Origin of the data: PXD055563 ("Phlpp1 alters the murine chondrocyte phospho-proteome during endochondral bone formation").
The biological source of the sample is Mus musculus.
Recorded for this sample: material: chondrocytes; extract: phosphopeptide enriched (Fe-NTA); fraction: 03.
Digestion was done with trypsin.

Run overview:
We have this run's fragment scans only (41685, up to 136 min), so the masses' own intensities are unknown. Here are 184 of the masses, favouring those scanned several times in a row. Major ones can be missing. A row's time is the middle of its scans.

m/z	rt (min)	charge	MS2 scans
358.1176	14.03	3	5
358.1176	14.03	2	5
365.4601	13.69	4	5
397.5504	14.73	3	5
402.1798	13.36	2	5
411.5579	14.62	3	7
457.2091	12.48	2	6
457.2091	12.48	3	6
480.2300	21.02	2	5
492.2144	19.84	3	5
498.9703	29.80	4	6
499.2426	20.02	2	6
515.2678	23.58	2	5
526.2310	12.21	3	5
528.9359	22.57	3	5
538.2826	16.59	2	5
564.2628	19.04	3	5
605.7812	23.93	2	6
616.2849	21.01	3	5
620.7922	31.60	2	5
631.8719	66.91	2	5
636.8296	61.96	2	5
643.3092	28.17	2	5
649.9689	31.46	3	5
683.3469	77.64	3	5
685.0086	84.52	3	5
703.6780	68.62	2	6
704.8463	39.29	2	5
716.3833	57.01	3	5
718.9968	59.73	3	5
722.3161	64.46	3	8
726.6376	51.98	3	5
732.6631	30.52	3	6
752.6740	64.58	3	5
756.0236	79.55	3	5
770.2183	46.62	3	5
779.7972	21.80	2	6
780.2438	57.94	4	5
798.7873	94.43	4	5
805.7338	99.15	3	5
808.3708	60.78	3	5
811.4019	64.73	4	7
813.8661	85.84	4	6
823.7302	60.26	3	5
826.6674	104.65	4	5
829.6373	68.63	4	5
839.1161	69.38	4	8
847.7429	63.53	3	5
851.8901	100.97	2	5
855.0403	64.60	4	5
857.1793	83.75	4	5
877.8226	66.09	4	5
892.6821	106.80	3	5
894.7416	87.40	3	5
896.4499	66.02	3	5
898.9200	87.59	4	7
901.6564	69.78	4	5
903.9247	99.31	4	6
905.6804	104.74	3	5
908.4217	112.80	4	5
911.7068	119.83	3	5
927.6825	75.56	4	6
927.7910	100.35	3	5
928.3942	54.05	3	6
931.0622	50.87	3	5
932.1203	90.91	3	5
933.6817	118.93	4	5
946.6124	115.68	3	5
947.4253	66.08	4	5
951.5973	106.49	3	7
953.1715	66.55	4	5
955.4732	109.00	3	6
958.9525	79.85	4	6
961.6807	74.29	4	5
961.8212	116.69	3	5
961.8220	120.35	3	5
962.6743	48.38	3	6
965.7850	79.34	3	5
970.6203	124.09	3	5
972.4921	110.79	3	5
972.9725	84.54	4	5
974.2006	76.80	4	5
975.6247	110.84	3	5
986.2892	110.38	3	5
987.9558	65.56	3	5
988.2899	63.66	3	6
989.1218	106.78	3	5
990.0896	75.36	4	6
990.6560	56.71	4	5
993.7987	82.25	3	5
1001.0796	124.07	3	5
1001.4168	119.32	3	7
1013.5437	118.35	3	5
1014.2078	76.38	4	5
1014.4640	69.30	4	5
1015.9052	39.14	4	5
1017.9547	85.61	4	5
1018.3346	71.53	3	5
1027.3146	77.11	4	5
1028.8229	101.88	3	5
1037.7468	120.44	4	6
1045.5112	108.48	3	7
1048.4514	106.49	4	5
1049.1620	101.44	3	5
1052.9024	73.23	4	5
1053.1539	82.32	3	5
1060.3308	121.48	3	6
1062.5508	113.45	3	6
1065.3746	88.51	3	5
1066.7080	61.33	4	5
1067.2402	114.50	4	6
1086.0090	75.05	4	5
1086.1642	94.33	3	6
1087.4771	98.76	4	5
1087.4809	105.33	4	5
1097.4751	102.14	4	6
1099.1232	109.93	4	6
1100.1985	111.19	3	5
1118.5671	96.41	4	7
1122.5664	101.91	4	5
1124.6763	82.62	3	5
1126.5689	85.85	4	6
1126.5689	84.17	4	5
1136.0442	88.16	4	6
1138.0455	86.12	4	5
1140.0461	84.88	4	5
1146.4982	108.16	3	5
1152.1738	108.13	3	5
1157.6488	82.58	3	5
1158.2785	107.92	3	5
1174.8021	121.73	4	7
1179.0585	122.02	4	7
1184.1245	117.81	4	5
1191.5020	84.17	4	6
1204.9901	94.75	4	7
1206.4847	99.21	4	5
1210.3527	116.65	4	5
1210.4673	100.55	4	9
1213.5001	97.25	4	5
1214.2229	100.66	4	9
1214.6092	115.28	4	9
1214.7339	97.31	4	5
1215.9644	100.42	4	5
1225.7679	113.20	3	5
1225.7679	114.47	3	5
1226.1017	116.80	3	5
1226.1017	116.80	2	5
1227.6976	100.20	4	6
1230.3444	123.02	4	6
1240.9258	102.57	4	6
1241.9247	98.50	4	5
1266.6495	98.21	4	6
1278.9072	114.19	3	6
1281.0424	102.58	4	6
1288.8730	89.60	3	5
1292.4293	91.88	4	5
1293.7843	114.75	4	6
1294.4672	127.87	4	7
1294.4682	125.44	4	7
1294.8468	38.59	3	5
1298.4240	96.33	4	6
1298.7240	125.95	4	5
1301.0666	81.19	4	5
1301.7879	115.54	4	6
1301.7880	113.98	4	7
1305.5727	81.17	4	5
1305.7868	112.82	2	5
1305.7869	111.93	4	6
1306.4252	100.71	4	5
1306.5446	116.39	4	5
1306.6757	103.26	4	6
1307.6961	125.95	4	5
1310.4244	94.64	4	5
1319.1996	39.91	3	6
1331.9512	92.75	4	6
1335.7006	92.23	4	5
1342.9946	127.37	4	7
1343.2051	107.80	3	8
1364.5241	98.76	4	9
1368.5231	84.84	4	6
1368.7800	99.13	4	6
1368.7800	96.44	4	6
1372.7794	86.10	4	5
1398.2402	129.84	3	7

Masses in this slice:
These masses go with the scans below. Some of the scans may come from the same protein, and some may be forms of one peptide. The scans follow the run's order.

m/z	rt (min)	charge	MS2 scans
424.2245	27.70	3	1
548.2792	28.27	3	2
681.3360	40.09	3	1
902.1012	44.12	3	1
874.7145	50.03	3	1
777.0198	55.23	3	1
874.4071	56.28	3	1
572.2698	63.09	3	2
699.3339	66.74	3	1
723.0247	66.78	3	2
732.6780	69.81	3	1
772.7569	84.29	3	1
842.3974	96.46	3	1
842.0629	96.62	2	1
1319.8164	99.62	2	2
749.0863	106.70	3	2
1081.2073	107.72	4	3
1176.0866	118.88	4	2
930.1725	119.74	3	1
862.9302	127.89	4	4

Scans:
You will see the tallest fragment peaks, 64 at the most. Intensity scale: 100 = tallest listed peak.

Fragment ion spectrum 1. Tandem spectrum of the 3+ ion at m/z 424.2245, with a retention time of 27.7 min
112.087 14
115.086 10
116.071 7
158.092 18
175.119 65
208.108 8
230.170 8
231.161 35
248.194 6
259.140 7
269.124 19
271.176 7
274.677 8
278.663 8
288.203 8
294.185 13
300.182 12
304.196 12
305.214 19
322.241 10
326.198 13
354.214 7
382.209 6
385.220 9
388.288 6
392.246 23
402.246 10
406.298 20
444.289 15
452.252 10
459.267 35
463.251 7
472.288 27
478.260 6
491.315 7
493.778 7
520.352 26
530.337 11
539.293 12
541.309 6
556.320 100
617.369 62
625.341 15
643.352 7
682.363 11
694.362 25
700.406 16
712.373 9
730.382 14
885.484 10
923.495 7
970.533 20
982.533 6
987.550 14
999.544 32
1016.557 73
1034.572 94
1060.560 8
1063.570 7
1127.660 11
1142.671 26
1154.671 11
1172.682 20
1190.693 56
What each peak is: 175.119 is y1 +R, 288.203 is y2 +L, 402.246 is y3 +N, 459.267 is y4 +G, 556.320 is y5 +P, 278.663 is y5²⁺, 231.161 is b1²⁺ +[+304.2071]-R, 274.677 is b2²⁺ +S, 158.092 is y1-NH3, 271.176 is y2-NH3, 385.220 is y3-NH3, 539.293 is y5-NH3, 625.341 is y6-H3PO4, 712.373 is y7-H3PO4, 530.337 is b2-H2O, 617.369 is b3-H3PO4, 885.484 is b6-H3PO4, 520.352 is a2, 269.124 is int. PGN, 382.209 is int. PGNL, 112.087 is R-NH3 immonium, 305.214 is whole tag
Rank 1: [+304.2071]-RSS[+79.9663]PGNLR, likely; else [+304.2071]-RS[+79.9663]SPGNLR, long shot
Localization is not certain.

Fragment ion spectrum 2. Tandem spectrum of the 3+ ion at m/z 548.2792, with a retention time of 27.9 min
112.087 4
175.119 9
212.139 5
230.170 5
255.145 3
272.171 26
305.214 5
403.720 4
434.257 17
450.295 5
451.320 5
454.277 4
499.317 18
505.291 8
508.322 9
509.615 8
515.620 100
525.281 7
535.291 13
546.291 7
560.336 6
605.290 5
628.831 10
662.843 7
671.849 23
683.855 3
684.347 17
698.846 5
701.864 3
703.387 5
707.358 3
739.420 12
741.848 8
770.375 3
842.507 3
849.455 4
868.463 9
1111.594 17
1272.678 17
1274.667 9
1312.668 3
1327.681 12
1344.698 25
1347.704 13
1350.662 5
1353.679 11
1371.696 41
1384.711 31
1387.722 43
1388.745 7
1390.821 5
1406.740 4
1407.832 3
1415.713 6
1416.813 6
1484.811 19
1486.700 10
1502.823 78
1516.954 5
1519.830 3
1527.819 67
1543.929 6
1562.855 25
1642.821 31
What each peak is: 175.119 is y1 +R, 272.171 is y2 +P, 605.290 is y9²⁺, 434.257 is b1 +[+304.2071]-E, 403.720 is b4²⁺ +SRE, 546.291 is b6²⁺ +ER, 255.145 is y2-NH3, 454.277 is y4-H3PO4, 739.420 is y6-H3PO4, 868.463 is y7-H3PO4, 1111.594 is y9-H3PO4, 515.620 is precursor-H3PO4³⁺, 1642.821 is precursor, 112.087 is R-NH3 immonium, 305.214 is whole tag
Rank 1: [+304.2071]-ESREERLS[+79.9663]PR, near certain

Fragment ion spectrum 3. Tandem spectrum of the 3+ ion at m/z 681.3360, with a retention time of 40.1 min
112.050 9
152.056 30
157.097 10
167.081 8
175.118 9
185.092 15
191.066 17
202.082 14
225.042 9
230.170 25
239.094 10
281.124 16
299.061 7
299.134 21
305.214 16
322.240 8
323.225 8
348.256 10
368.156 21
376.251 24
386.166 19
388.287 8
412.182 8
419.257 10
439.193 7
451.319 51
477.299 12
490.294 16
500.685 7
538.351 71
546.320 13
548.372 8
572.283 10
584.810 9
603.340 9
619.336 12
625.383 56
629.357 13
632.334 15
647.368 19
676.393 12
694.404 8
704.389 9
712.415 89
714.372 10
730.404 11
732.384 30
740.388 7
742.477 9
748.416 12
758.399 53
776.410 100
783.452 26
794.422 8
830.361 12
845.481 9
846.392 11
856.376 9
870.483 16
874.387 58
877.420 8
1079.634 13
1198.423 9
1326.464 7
What each peak is: 451.319 is y1 +K[+304.2071], 538.351 is y2 +S, 625.383 is y3 +S, 712.415 is y4 +S, 783.452 is y5 +A, 870.483 is y6 +S, 584.810 is y9²⁺ +PSN, 376.251 is b1 +[+304.2071]-A, 477.299 is b2 +T, 874.387 is b5 +S[+79.9663]TE, 694.404 is y4-H2O, 546.320 is b3-H3PO4, 647.368 is b4-H3PO4, 776.410 is b5-H3PO4, 856.376 is b5-H2O, 348.256 is a1, 846.392 is a5, 157.097 is int. PS-CO, 167.081 is int. PS-H2O, 185.092 is int. PS, 202.082 is int. SN, 281.124 is int. PSN-H2O, 299.134 is int. PSN, 386.166 is int. PSNS, 305.214 is whole tag
Rank 1: [+304.2071]-ATS[+79.9663]TEPSNSASSSK[+304.2071], very likely; else [+304.2071]-ATST[+79.9663]EPSNSASSSK[+304.2071], long shot
Localization is not certain.

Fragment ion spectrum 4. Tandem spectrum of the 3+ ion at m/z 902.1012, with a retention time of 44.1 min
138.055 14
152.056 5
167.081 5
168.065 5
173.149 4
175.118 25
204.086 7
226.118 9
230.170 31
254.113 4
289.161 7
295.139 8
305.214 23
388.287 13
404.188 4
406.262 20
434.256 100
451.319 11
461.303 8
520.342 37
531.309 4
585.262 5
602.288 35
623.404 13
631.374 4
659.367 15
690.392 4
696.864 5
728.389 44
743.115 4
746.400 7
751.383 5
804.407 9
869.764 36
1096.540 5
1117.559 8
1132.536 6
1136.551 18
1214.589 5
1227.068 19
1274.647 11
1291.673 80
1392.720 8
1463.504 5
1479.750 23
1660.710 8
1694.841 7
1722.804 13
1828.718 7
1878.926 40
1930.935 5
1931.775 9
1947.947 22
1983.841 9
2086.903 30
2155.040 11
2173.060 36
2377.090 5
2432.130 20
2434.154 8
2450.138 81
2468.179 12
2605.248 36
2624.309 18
What each peak is: 175.118 is y1 +R, 404.188 is y3 +ND, 602.288 is y5 +PT, 1291.673 is y8 +PC[+57.0215]K[+304.2071], 1392.720 is y9 +T, 696.864 is y9²⁺, 1479.750 is y10 +S, 804.407 is y11²⁺ +Q, 1694.841 is y12 +S, 1878.926 is y14 +PS, 434.256 is b1 +[+304.2071]-E, 531.309 is b2 +P, 659.367 is b3 +Q, 585.262 is y5-NH3, 1274.647 is y8-NH3, 1947.947 is y15-H3PO4, 2173.060 is y17-H3PO4, 728.389 is b4-H3PO4, 1214.589 is b9-H3PO4, 406.262 is a1, 631.374 is a3, 226.118 is int. PQ, 690.392 is int. PC[+57.0215]K[+304.2071], 305.214 is whole tag
Rank 1: [+304.2071]-EPQS[+79.9663]PSSQSTPC[+57.0215]K[+304.2071]PTNDR, likely; else [+304.2071]-EPQSPS[+79.9663]SQSTPC[+57.0215]K[+304.2071]PTNDR, long shot
Localization is not certain.

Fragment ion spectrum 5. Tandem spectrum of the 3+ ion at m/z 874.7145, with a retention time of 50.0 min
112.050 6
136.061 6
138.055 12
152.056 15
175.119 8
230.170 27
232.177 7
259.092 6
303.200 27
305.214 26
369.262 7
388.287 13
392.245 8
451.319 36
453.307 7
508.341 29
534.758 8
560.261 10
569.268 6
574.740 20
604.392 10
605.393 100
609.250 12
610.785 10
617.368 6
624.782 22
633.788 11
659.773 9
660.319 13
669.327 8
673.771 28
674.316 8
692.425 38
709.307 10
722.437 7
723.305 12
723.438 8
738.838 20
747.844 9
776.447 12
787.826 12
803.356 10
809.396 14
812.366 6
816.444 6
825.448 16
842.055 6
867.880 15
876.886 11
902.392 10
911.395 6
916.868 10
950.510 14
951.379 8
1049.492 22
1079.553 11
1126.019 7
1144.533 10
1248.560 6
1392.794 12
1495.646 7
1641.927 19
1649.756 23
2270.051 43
What each peak is: 451.319 is y1 +K[+304.2071], 508.341 is y2 +G, 605.393 is y3 +P, 303.200 is y3²⁺, 692.425 is y4 +S, 950.510 is y6 +EE, 1079.553 is y7 +E, 392.245 is b1 +[+304.2071]-S, 574.740 is b7²⁺, 617.368 is b3-H3PO4, 609.250 is b8-H3PO4²⁺, 673.771 is b9-H3PO4²⁺, 723.305 is b10-H3PO4²⁺, 787.826 is b11-H3PO4²⁺, 916.868 is b13-H3PO4²⁺, 842.055 is precursor-H3PO4³⁺, 305.214 is whole tag
Rank 1: [+304.2071]-SRS[+79.9663]TC[+57.0215]GDS[+79.9663]EVEEESPGK[+304.2071], likely; else [+304.2071]-SRST[+79.9663]C[+57.0215]GDS[+79.9663]EVEEESPGK[+304.2071], long shot
Localization is not certain.

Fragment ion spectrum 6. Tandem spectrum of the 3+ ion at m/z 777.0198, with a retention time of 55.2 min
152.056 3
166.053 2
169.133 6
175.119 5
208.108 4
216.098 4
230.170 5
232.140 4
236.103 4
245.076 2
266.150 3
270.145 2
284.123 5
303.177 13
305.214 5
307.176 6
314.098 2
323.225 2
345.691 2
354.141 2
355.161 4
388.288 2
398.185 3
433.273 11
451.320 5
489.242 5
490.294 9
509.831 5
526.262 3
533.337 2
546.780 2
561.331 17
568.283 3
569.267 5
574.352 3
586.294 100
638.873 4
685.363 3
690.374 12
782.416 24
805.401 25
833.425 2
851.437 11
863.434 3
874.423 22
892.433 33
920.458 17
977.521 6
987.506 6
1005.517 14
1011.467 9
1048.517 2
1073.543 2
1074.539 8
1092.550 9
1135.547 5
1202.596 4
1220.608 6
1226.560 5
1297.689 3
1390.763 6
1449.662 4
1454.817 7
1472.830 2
What each peak is: 175.119 is y1 +R, 232.140 is y2 +G, 303.177 is y3 +A, 489.242 is y5 +GE, 586.294 is y6 +P, 685.363 is y7 +V, 782.416 is y8 +P, 433.273 is b1 +[+304.2071]-Q, 490.294 is b2 +G, 561.331 is b3 +A, 690.374 is b4 +E, 805.401 is b5 +D, 892.433 is b6 +S, 1005.517 is b7 +L, 1092.550 is b8 +S, 1220.608 is b9 +Q, 568.283 is y6-H2O, 569.267 is y6-NH3, 851.437 is y9-H3PO4, 1011.467 is y10-H3PO4, 1226.560 is y12-H3PO4, 874.423 is b6-H2O, 987.506 is b7-H2O, 1074.539 is b8-H2O, 1202.596 is b9-H2O, 1449.662 is b11-H3PO4, 533.337 is a3, 977.521 is a7, 216.098 is int. SQ, 245.076 is int. ED, 284.123 is int. PGE, 355.161 is int. PGEA, 305.214 is whole tag
Rank 1: [+304.2071]-QGAEDSLSQC[+57.0215]S[+79.9663]PVPGEAGR, near certain

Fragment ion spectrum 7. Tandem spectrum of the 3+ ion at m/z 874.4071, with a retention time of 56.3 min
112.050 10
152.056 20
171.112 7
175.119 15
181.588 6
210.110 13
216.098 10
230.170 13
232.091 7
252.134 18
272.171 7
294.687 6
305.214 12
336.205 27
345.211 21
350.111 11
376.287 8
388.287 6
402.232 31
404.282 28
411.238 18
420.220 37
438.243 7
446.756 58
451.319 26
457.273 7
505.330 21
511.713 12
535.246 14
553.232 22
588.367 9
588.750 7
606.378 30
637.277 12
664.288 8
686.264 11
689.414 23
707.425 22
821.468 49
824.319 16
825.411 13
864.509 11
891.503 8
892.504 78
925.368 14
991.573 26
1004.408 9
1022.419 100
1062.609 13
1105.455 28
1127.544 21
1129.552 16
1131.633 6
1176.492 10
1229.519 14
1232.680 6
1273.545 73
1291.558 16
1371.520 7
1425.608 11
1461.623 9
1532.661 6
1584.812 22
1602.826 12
What each peak is: 175.119 is y1 +R, 420.220 is y4 +ASS, 535.246 is y5 +D, 664.288 is y6 +E, 824.319 is y7 +C[+57.0215], 925.368 is y8 +T, 1022.419 is y9 +P, 511.713 is y9²⁺, 1371.520 is y12 +PAT[+79.9663], 686.264 is y12²⁺, 404.282 is b1 +[+304.2071]-V, 505.330 is b2 +T, 606.378 is b3 +T, 707.425 is b4 +T, 821.468 is b5 +N, 892.504 is b6 +A, 991.573 is b7 +V, 1062.609 is b8 +A, 1004.408 is y9-H2O, 1105.455 is y10-H3PO4, 553.232 is y10-H3PO4²⁺, 1176.492 is y11-H3PO4, 588.750 is y11-H3PO4²⁺, 1273.545 is y12-H3PO4, 637.277 is y12-H3PO4²⁺, 1461.623 is y14-H3PO4, 1532.661 is y15-H3PO4, 588.367 is b3-H2O, 689.414 is b4-H2O, 1131.633 is b9-H2O, 1232.680 is b10-H2O, 376.287 is a1, 864.509 is a6, 171.112 is int. AV, 216.098 is int. TN, 350.111 is int. PAT[+79.9663], 305.214 is whole tag
Rank 1: [+304.2071]-VTTTNAVASTPAT[+79.9663]PTC[+57.0215]EDASSR, near certain

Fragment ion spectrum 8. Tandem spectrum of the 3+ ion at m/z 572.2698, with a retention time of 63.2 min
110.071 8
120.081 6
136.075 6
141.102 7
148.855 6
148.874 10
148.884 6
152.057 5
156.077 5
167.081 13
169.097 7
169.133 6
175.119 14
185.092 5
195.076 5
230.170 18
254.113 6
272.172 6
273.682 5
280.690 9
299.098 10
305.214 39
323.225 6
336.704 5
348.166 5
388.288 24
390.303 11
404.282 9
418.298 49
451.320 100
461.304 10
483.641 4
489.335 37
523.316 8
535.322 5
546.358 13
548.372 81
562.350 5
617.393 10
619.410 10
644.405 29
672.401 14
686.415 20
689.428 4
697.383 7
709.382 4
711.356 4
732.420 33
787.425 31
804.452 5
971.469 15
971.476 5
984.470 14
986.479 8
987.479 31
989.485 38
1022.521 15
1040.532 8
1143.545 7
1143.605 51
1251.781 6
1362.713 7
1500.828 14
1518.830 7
What each peak is: 451.320 is y1 +K[+304.2071], 548.372 is y2 +P, 418.298 is b1 +[+304.2071]-L, 489.335 is b2 +A, 546.358 is b3 +G, 617.393 is y3-H3PO4, 732.420 is y4-H3PO4, 672.401 is b5-H3PO4, 787.425 is b6-H3PO4, 390.303 is a1, 305.214 is whole tag
Rank 1: [+304.2071]-LAGS[+79.9663]GDDS[+79.9663]PK[+304.2071], near certain

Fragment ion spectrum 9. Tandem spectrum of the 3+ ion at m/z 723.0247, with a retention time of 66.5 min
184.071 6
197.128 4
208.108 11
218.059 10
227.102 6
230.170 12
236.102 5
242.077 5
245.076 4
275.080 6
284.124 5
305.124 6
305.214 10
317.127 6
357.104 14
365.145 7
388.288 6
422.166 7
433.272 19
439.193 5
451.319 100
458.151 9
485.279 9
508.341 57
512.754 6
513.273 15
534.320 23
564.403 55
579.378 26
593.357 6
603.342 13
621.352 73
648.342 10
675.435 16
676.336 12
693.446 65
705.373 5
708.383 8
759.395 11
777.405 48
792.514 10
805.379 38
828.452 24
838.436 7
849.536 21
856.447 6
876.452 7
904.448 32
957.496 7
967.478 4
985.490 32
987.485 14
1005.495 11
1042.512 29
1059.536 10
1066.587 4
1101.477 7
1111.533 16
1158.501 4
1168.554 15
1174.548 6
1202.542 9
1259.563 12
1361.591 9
What each peak is: 451.319 is y1 +K[+304.2071], 564.403 is y2 +I, 693.446 is y3 +E, 792.514 is y4 +V, 849.536 is y5 +G, 1066.587 is y7 +GC[+57.0215], 433.272 is b1 +[+304.2071]-Q, 534.320 is b2 +T, 621.352 is b3 +S, 708.383 is b4 +S, 1101.477 is b7 +S[+79.9663]PE, 1158.501 is b8 +G, 675.435 is y3-H2O, 603.342 is b3-H2O, 777.405 is b5-H3PO4, 593.357 is a3, 218.059 is int. GC[+57.0215], 227.102 is int. PE, 275.080 is int. GC[+57.0215]G, 284.124 is int. PEG, 317.127 is int. C[+57.0215]GV, 305.214 is whole tag
Rank 1: [+304.2071]-QTSSS[+79.9663]PEGC[+57.0215]GVEIK[+304.2071], near certain

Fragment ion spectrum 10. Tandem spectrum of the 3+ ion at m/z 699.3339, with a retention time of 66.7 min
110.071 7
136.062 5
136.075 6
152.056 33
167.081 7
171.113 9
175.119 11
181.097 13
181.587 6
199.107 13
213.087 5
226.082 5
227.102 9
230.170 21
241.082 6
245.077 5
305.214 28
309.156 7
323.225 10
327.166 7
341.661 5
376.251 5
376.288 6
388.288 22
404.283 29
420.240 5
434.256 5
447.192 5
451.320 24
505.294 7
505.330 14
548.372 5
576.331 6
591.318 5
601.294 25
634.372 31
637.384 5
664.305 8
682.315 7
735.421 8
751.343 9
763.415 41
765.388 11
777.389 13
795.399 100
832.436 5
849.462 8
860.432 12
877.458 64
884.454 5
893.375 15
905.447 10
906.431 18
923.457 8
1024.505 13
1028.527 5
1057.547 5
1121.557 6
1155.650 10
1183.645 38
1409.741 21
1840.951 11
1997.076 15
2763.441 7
What each peak is: 893.375 is y7, 447.192 is y7²⁺, 404.283 is b1 +[+304.2071]-V, 505.330 is b2 +T, 634.372 is b3 +E, 763.415 is b4 +E, 877.458 is b5 +N, 601.294 is y5-H3PO4, 795.399 is y7-H3PO4, 923.457 is y8-H3PO4, 1024.505 is y9-H3PO4, 1121.557 is y10-H3PO4, 860.432 is b5-NH3, 1057.547 is b7-H2O, 376.288 is a1, 735.421 is a4, 849.462 is a5, 171.113 is int. PT-CO, 181.097 is int. PT-H2O, 199.107 is int. PT, 245.077 is int. ED, 309.156 is int. PTQ-H2O, 327.166 is int. PTQ, 305.214 is whole tag
Rank 1: [+304.2071]-VTEENPTQPPS[+79.9663]REDL, near certain

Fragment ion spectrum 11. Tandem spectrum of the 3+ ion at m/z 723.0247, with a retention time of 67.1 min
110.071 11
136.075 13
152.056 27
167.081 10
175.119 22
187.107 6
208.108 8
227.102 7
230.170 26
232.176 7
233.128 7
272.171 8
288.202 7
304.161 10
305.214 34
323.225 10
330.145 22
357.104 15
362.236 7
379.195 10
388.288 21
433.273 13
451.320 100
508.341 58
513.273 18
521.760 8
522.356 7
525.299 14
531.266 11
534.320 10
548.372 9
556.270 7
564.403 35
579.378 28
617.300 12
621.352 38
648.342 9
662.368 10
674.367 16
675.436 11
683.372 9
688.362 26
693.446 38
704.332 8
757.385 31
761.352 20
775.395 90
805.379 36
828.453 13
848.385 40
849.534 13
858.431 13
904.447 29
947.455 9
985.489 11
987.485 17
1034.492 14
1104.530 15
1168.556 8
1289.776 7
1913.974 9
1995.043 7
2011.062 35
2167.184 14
The same precursor as scan 9. Shared peaks include that scan's b1, b2, b3, y1, y2, y3 and y5.
What each peak is: 451.320 is y1 +K[+304.2071], 564.403 is y2 +I, 693.446 is y3 +E, 849.534 is y5 +GV, 433.273 is b1 +[+304.2071]-Q, 534.320 is b2 +T, 621.352 is b3 +S, 675.436 is y3-H2O, 305.214 is whole tag
Rank 1: [+304.2071]-QTSSS[+79.9663]PEGC[+57.0215]GVEIK[+304.2071], likely; else [+304.2071]-QTSS[+79.9663]SPEGC[+57.0215]GVEIK[+304.2071], long shot
Localization is not certain.

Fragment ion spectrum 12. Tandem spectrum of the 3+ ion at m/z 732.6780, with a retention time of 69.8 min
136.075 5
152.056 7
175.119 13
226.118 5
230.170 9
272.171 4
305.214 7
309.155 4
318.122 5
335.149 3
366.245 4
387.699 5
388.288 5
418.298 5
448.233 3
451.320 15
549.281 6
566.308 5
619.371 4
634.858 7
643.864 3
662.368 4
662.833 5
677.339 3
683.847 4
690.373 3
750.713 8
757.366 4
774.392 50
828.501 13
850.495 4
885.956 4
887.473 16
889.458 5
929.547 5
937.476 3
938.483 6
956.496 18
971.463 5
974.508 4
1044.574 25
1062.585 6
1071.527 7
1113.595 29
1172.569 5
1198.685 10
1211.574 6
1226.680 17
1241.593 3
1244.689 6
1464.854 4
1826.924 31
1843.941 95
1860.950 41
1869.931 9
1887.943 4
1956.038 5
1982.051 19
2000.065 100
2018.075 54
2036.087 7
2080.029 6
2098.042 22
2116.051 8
What each peak is: 175.119 is y1 +R, 335.149 is y2 +C[+57.0215], 448.233 is y3 +I, 549.281 is y4 +T, 677.339 is y5 +Q, 774.392 is y6 +P, 387.699 is y6²⁺, 887.473 is y7 +L, 418.298 is b1 +[+304.2071]-L, 318.122 is y2-NH3, 757.366 is y6-NH3, 956.496 is y8-H3PO4, 1071.527 is y9-H3PO4, 1172.569 is y10-H3PO4, 828.501 is b5-H3PO4, 929.547 is b6-H3PO4, 1044.574 is b7-H3PO4, 1211.574 is b8-H3PO4, 662.833 is b9-H3PO4²⁺, 305.214 is whole tag
Rank 1: [+304.2071]-LRGQS[+79.9663]TDS[+79.9663]LPQTIC[+57.0215]R, very likely

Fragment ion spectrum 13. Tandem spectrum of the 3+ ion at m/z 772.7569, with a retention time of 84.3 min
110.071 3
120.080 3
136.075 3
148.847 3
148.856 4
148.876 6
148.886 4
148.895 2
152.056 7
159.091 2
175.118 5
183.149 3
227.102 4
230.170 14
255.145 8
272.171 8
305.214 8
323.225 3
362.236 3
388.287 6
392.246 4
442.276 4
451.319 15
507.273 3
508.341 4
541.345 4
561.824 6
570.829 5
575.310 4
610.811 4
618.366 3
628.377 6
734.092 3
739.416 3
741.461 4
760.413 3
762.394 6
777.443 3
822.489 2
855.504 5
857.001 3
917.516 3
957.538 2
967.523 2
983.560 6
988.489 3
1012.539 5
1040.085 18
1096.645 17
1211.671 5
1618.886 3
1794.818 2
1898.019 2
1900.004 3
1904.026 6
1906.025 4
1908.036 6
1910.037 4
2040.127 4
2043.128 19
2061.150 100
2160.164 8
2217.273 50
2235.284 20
What each peak is: 175.118 is y1 +R, 272.171 is y2 +P, 442.276 is y4 +GL, 541.345 is y5 +V, 628.377 is y6 +S, 741.461 is y7 +L, 855.504 is y8 +N, 983.560 is y9 +Q, 1096.645 is y10 +I, 1211.671 is y11 +D, 822.489 is y12²⁺ +K[+304.2071], 392.246 is b1 +[+304.2071]-S, 610.811 is b5²⁺, 255.145 is y2-NH3, 857.001 is y13-H3PO4²⁺, 575.310 is b3-H3PO4, 561.824 is b5-H3PO4²⁺, 618.366 is b6-H3PO4²⁺, 739.416 is b8-H3PO4²⁺, 917.516 is b12-H3PO4²⁺, 305.214 is whole tag
Rank 1: [+304.2071]-SNS[+79.9663]K[+304.2071]DIQNLSVGLPR, near certain

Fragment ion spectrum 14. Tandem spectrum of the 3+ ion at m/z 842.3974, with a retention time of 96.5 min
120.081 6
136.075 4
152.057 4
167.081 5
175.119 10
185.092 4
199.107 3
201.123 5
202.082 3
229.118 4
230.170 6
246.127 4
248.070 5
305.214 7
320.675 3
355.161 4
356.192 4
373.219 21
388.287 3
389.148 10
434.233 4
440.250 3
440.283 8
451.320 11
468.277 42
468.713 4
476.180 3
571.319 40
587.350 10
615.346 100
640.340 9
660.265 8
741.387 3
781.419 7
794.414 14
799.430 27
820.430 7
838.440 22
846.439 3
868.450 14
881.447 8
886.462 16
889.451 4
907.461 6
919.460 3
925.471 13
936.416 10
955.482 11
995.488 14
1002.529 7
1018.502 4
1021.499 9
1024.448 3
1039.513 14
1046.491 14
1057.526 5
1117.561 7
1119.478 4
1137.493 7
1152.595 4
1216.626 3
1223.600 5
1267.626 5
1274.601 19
What each peak is: 175.119 is y1 +R, 373.219 is y3 +PT, 571.319 is y5 +PT, 936.416 is y8 +PTS[+79.9663], 468.713 is y8²⁺, 1137.493 is y10 +NS, 468.277 is b1 +[+304.2071]-Y, 615.346 is b2 +F, 799.430 is b4 +PS, 886.462 is b5 +S, 1046.491 is b6 +C[+57.0215], 1274.601 is b8 +LD, 356.192 is y3-NH3, 640.340 is y6-H3PO4, 320.675 is y6-H3PO4²⁺, 741.387 is y7-H3PO4, 838.440 is y8-H3PO4, 925.471 is y9-H3PO4, 1039.513 is y10-H3PO4, 1119.478 is y10-H2O, 1152.595 is y11-H3PO4, 1267.626 is y12-H3PO4, 781.419 is b4-H2O, 868.450 is b5-H2O, 440.283 is a1, 587.350 is a2, 1018.502 is a6, 167.081 is int. PS-H2O, 185.092 is int. PS, 199.107 is int. PT, 201.123 is int. LD-CO, 202.082 is int. NS, 229.118 is int. LD, 248.070 is int. SC[+57.0215], 389.148 is int. C[+57.0215]LD, 476.180 is int. SC[+57.0215]LD, 660.265 is int. PSSC[+57.0215]LD, 120.081 is F immonium, 136.075 is Y immonium, 305.214 is whole tag
Rank 1: [+304.2071]-YFPSSC[+57.0215]LDLNSPTS[+79.9663]PTPTR as its M+1 isotope, near certain

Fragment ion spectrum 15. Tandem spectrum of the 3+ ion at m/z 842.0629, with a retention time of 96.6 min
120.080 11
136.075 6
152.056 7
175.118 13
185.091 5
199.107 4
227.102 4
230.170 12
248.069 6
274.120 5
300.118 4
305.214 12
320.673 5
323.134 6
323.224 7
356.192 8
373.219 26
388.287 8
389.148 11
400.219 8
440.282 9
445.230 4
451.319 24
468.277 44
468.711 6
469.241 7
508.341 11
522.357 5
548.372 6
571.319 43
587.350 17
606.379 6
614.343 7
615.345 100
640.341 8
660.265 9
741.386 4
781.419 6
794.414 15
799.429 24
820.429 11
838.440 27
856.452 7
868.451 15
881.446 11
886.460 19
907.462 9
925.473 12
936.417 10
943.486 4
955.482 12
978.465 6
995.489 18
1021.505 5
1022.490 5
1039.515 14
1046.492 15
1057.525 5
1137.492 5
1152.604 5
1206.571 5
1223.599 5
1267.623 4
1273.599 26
What each peak is: 175.118 is y1 +R, 373.219 is y3 +PT, 571.319 is y5 +PT, 936.417 is y8 +PTS[+79.9663], 468.711 is y8²⁺, 1137.492 is y10 +NS, 468.277 is b1 +[+304.2071]-Y, 615.345 is b2 +F, 799.429 is b4 +PS, 886.460 is b5 +S, 1046.492 is b6 +C[+57.0215], 356.192 is y3-NH3, 640.341 is y6-H3PO4, 320.673 is y6-H3PO4²⁺, 741.386 is y7-H3PO4, 838.440 is y8-H3PO4, 925.473 is y9-H3PO4, 1039.515 is y10-H3PO4, 1152.604 is y11-H3PO4, 1267.623 is y12-H3PO4, 781.419 is b4-H2O, 868.451 is b5-H2O, 440.282 is a1, 587.350 is a2, 185.091 is int. PS, 199.107 is int. PT, 248.069 is int. SC[+57.0215], 274.120 is int. C[+57.0215]L, 389.148 is int. C[+57.0215]LD, 660.265 is int. PSSC[+57.0215]LD, 120.080 is F immonium, 136.075 is Y immonium, 305.214 is whole tag
Rank 1: [+304.2071]-YFPSSC[+57.0215]LDLNSPTS[+79.9663]PTPTR, near certain

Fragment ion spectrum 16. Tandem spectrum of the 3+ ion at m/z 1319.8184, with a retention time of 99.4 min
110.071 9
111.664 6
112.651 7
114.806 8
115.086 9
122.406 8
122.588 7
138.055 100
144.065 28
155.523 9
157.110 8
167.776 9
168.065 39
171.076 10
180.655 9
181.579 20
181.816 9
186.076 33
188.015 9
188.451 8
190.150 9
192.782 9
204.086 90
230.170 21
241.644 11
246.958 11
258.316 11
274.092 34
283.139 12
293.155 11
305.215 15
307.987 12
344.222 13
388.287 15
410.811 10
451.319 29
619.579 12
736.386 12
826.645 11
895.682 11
What each peak is: none made
Rank 1: no reliable match

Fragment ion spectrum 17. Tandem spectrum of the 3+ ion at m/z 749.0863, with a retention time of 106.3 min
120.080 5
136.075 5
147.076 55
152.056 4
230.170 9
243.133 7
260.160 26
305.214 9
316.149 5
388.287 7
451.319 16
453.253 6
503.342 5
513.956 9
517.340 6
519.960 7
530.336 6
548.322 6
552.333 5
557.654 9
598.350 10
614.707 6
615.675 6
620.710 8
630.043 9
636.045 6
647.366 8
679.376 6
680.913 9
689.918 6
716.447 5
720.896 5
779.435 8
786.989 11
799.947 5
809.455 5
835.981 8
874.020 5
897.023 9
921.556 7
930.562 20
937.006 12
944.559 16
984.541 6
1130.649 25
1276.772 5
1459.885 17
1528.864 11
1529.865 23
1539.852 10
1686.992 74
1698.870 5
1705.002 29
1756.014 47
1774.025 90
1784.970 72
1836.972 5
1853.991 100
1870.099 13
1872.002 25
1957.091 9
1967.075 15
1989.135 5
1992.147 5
What each peak is: 147.076 is y1 +Q, 260.160 is y2 +L, 679.376 is b6²⁺, 779.435 is b8²⁺ +TV, 835.981 is b9²⁺ +I, 937.006 is b11²⁺ +DS, 243.133 is y2-NH3, 1529.865 is y11-NH3, 530.336 is b2-H3PO4, 517.340 is b4-H3PO4²⁺, 680.913 is b7-H3PO4²⁺, 720.896 is b7-H2O²⁺, 1459.885 is b8-H3PO4, 1539.852 is b8-H2O, 786.989 is b9-H3PO4²⁺, 944.559 is b12-H3PO4²⁺, 984.541 is b12-H2O²⁺, 316.149 is int. IDS, 305.214 is whole tag
Rank 1: [+304.2071]-RS[+79.9663]AK[+304.2071]PETVIDSLLQ, near certain

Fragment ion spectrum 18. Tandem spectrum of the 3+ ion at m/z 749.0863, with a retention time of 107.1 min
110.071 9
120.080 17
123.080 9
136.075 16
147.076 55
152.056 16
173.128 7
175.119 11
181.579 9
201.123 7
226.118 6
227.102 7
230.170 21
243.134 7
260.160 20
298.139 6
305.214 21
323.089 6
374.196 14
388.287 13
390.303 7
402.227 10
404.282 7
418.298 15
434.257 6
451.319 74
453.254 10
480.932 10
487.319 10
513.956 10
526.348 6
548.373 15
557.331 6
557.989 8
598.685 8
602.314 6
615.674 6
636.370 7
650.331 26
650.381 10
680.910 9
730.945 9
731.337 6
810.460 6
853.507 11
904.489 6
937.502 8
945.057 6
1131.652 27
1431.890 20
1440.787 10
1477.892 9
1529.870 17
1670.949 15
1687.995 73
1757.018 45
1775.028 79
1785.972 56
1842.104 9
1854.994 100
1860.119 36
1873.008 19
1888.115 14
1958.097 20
What each peak is: 147.076 is y1 +Q, 260.160 is y2 +L, 526.348 is b4²⁺, 1477.892 is b8, 853.507 is b10²⁺ +ID, 1873.008 is b11 +S[+79.9663], 243.134 is y2-NH3, 680.910 is b7-H2O²⁺, 730.945 is b8-NH3²⁺, 1687.995 is b10-H2O, 1775.028 is b11-H3PO4, 1854.994 is b11-H2O, 1888.115 is b12-H3PO4, 305.214 is whole tag
Rank 1: [+304.2071]-RSAK[+304.2071]PETVIDS[+79.9663]LLQ, long shot; else [+304.2071]-RSAK[+304.2071]PET[+79.9663]VIDSLLQ, long shot; else [+304.2071]-RS[+79.9663]AK[+304.2071]PETVIDSLLQ, long shot
Localization is not certain.

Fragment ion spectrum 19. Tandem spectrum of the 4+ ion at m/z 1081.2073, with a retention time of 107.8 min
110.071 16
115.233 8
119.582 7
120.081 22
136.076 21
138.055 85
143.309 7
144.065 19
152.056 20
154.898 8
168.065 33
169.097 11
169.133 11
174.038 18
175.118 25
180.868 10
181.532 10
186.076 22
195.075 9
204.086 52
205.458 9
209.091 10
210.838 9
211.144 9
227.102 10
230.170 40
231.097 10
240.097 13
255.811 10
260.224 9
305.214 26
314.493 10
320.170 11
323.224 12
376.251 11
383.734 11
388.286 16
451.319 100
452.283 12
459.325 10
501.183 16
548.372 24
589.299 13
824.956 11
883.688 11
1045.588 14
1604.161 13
What each peak is: none made
Rank 1: unassigned

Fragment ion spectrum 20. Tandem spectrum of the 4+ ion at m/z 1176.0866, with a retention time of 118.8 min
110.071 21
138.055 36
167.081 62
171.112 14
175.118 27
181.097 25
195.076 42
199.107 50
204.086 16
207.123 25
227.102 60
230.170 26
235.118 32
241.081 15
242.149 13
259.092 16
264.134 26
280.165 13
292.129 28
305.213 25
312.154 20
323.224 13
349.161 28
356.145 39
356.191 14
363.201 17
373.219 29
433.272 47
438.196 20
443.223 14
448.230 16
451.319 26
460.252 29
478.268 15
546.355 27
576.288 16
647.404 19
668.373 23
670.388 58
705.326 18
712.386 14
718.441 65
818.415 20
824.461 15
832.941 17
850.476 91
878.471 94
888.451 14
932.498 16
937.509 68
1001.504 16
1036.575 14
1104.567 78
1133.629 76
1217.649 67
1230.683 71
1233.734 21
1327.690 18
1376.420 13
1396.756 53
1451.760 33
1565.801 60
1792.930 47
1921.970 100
What each peak is: 175.118 is y1 +R, 373.219 is y3 +PT, 460.252 is y4 +S, 670.388 is y6 +PL, 1001.504 is y9 +SPM[+15.9949], 433.272 is b1 +[+304.2071]-Q, 546.355 is b2 +L, 647.404 is b3 +T, 718.441 is b4 +A, 878.471 is b5 +C[+57.0215], 1104.567 is b7 +PE, 1217.649 is b8 +L, 1451.760 is b10 +PH, 1565.801 is b11 +N, 832.941 is b12²⁺ +V, 1792.930 is b13 +Q, 1921.970 is b14 +E, 356.191 is y3-NH3, 443.223 is y4-NH3, 937.509 is y9-CH4SO, 1036.575 is y10-CH4SO, 1133.629 is y11-CH4SO, 1230.683 is y12-CH4SO, 888.451 is b13-NH3²⁺, 850.476 is a5, 171.112 is int. LG, 181.097 is int. PT-H2O, 199.107 is int. PT, 207.123 is int. PH-CO, 227.102 is int. PE, 235.118 is int. PH, 241.081 is int. EE-H2O, 242.149 is int. GLA, 259.092 is int. EE, 349.161 is int. PHN, 356.145 is int. PEE, 448.230 is int. PHNV, 478.268 is int. PPVSP, 576.288 is int. PHNVQ, 705.326 is int. PHNVQE, 110.071 is H immonium, 305.213 is whole tag
Rank 1: [+304.2071]-QLTAC[+57.0215]PELPHNVQEILGLAQPEEPSSPS[+79.9663]PPVSPM[+15.9949]PLSPTR, toss-up; else [+304.2071]-QLTAC[+57.0215]PELPHNVQEILGLAQPEEPSS[+79.9663]PSPPVSPM[+15.9949]PLSPTR, long shot; else [+304.2071]-QLTAC[+57.0215]PELPHNVQEILGLAQPEEPSSPSPPVS[+79.9663]PM[+15.9949]PLSPTR, long shot; else [+304.2071]-QLTAC[+57.0215]PELPHNVQEILGLAQPEEPS[+79.9663]SPSPPVSPM[+15.9949]PLSPTR, long shot
Localization is not certain.

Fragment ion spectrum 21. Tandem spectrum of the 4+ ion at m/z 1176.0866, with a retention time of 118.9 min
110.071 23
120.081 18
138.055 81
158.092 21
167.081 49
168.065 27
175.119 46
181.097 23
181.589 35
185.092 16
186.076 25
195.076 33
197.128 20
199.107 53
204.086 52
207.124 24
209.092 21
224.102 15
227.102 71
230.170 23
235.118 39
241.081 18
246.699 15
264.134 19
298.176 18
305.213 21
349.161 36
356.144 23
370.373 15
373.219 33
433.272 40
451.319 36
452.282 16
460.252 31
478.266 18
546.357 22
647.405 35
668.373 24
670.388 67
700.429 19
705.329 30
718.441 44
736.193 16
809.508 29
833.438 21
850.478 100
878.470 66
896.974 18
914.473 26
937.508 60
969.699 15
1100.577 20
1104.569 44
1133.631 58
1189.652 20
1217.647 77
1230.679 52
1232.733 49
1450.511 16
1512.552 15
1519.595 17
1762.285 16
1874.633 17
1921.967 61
What each peak is: 175.119 is y1 +R, 373.219 is y3 +PT, 460.252 is y4 +S, 670.388 is y6 +PL, 914.473 is y8 +PM[+15.9949], 1100.577 is y10 +VS, 433.272 is b1 +[+304.2071]-Q, 546.357 is b2 +L, 647.405 is b3 +T, 718.441 is b4 +A, 878.470 is b5 +C[+57.0215], 1104.569 is b7 +PE, 1217.647 is b8 +L, 896.974 is b13²⁺, 1921.967 is b14 +E, 158.092 is y1-NH3, 937.508 is y9-CH4SO, 1133.631 is y11-CH4SO, 1230.679 is y12-CH4SO, 700.429 is b4-H2O, 850.478 is a5, 1189.652 is a8, 298.176 is int. PLS, 349.161 is int. PHN, 356.144 is int. PEE, 478.266 is int. PPVSP, 705.329 is int. PHNVQE, 110.071 is H immonium, 305.213 is whole tag
Rank 1: [+304.2071]-QLTAC[+57.0215]PELPHNVQEILGLAQPEEPSSPS[+79.9663]PPVSPM[+15.9949]PLSPTR, toss-up; else [+304.2071]-QLTAC[+57.0215]PELPHNVQEILGLAQPEEPSS[+79.9663]PSPPVSPM[+15.9949]PLSPTR, long shot; else [+304.2071]-QLTAC[+57.0215]PELPHNVQEILGLAQPEEPSSPSPPVS[+79.9663]PM[+15.9949]PLSPTR, long shot; else [+304.2071]-QLTAC[+57.0215]PELPHNVQEILGLAQPEEPS[+79.9663]SPSPPVSPM[+15.9949]PLSPTR, long shot
Localization is not certain.

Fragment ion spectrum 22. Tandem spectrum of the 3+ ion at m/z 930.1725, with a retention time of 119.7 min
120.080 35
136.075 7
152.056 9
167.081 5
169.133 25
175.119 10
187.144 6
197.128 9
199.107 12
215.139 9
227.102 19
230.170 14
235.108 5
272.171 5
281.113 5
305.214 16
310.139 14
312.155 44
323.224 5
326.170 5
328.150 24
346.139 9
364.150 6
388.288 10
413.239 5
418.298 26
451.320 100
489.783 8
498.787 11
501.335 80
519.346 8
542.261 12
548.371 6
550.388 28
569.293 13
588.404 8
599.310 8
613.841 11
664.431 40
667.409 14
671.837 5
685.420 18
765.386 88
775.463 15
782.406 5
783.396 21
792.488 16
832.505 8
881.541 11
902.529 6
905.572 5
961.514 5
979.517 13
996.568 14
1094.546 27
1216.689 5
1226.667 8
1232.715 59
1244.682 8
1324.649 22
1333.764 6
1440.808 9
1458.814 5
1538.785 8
What each peak is: 451.320 is y1 +K[+304.2071], 550.388 is y2 +V, 664.431 is y3 +N, 792.488 is y4 +Q, 905.572 is y5 +L, 1232.715 is y8 +PET, 1333.764 is y9 +T, 418.298 is b1 +[+304.2071]-L, 599.310 is b2 +T[+79.9663], 783.396 is b4 +PS, 979.517 is b6 +PV, 1094.546 is b7 +D, 775.463 is y4-NH3, 501.335 is b2-H3PO4, 685.420 is b4-H3PO4, 765.386 is b4-H2O, 881.541 is b6-H3PO4, 961.514 is b6-H2O, 996.568 is b7-H3PO4, 1244.682 is b9-H3PO4, 1324.649 is b9-H2O, 1458.814 is b11-H3PO4, 1538.785 is b11-H2O, 169.133 is int. PV-CO, 187.144 is int. TI-CO, 197.128 is int. PV, 199.107 is int. TP, 215.139 is int. TI, 227.102 is int. PE, 310.139 is int. TPE-H2O, 312.155 is int. PVD, 328.150 is int. TPE, 346.139 is int. DFT-H2O, 364.150 is int. DFT, 413.239 is int. TITP, 569.293 is int. PETLQ, 120.080 is F immonium, 305.214 is whole tag
Rank 1: [+304.2071]-LT[+79.9663]PSPVDFTITPETLQNVK[+304.2071], very likely; else [+304.2071]-LTPS[+79.9663]PVDFTITPETLQNVK[+304.2071], long shot
Localization is not certain.

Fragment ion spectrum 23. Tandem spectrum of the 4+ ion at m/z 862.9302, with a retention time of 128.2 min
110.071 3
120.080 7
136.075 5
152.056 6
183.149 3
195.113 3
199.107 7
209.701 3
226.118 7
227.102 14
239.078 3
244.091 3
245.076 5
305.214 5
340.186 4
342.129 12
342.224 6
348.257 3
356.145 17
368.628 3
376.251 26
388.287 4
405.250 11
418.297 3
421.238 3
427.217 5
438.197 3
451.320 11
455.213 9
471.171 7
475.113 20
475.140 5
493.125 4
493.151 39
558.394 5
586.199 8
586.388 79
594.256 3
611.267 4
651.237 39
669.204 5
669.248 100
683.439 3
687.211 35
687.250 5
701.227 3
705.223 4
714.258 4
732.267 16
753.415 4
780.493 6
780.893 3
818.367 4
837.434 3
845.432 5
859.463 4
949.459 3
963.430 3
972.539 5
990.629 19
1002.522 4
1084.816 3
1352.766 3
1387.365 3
What each peak is: 732.267 is y7, 376.251 is b1 +[+304.2071]-A, 586.388 is b3 +PL, 683.439 is b4 +P, 780.493 is b5 +P, 990.629 is b7 +PL, 244.091 is y3-H2O, 714.258 is y7-H2O, 348.257 is a1, 558.394 is a3, 340.186 is int. LPE, 342.129 is int. PED, 356.145 is int. PEE, 405.250 is int. PLPP, 438.197 is int. PQPD, 455.213 is int. PEEV, 471.171 is int. PEDE, 586.199 is int. PEDED, 305.214 is whole tag
Rank 1: [+304.2071]-APLPPPLPEEVIPQPDSS[+79.9663]LEILPEDEDGA, long shot; else [+304.2071]-APLPPPLPEEVIPQPDS[+79.9663]SLEILPEDEDGA, long shot
Localization is not certain.

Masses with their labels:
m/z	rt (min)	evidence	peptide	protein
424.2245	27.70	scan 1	[+304.2071]-RSS[+79.9663]PGNLR (site uncertain)	Ppp1r18
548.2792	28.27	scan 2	[+304.2071]-ESREERLS[+79.9663]PR	Ppp1r18
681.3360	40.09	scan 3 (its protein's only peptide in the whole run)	[+304.2071]-ATS[+79.9663]TEPSNSASSSK[+304.2071] (site uncertain)	Ubxn4 (rests on one peptide)
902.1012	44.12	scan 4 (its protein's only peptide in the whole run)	[+304.2071]-EPQS[+79.9663]PSSQSTPC[+57.0215]K[+304.2071]PTNDR (site uncertain)	Afg2a (rests on one peptide)
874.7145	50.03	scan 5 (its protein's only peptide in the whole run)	[+304.2071]-SRS[+79.9663]TC[+57.0215]GDS[+79.9663]EVEEESPGK[+304.2071] (site uncertain)	Brd1 (rests on one peptide)
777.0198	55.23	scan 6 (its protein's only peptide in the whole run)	[+304.2071]-QGAEDSLSQC[+57.0215]S[+79.9663]PVPGEAGR	Fbh1 (rests on one peptide)
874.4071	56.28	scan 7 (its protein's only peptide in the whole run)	[+304.2071]-VTTTNAVASTPAT[+79.9663]PTC[+57.0215]EDASSR	Dcaf5 (rests on one peptide)
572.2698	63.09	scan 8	[+304.2071]-LAGS[+79.9663]GDDS[+79.9663]PK[+304.2071]	Ppp1r18
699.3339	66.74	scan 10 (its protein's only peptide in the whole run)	[+304.2071]-VTEENPTQPPS[+79.9663]REDL	Creld2 (rests on one peptide)
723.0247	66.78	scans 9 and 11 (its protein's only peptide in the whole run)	[+304.2071]-QTSSS[+79.9663]PEGC[+57.0215]GVEIK[+304.2071]	Ercc4 (rests on one peptide)
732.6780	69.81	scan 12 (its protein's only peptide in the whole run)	[+304.2071]-LRGQS[+79.9663]TDS[+79.9663]LPQTIC[+57.0215]R	Frmd6 (rests on one peptide)
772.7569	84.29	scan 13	[+304.2071]-SNS[+79.9663]K[+304.2071]DIQNLSVGLPR	Cdkl5
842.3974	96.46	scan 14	[+304.2071]-YFPSSC[+57.0215]LDLNSPTS[+79.9663]PTPTR as its M+1 isotope	Cdkl5
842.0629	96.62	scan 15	[+304.2071]-YFPSSC[+57.0215]LDLNSPTS[+79.9663]PTPTR	Cdkl5
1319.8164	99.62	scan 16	unlabelled	-
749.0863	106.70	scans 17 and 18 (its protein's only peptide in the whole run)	[+304.2071]-RS[+79.9663]AK[+304.2071]PETVIDSLLQ	Kif3a (rests on one peptide)
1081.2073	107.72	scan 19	unlabelled	-
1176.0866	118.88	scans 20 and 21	[+304.2071]-QLTAC[+57.0215]PELPHNVQEILGLAQPEEPSSPS[+79.9663]PPVSPM[+15.9949]PLSPTR (site uncertain)	Tbc1d17
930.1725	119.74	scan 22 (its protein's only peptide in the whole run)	[+304.2071]-LT[+79.9663]PSPVDFTITPETLQNVK[+304.2071] (site uncertain)	Vps26c (rests on one peptide)
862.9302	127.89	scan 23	[+304.2071]-APLPPPLPEEVIPQPDSS[+79.9663]LEILPEDEDGA (only a guess)	Tbc1d17, if the peptide is right

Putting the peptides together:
- Scans 1, 2 and 8: 3 peptides of Phostensin (Ppp1r18, Q8BQ30). These scans cover residues 124-131, 139-148 and 205-214 of its 594 residues.
- Scans 13, 14 and 15: 2 peptides of Cyclin-dependent kinase-like 5 (Cdkl5, Q3UTQ8). These scans cover residues 341-355 and 516-534 of its 938 residues.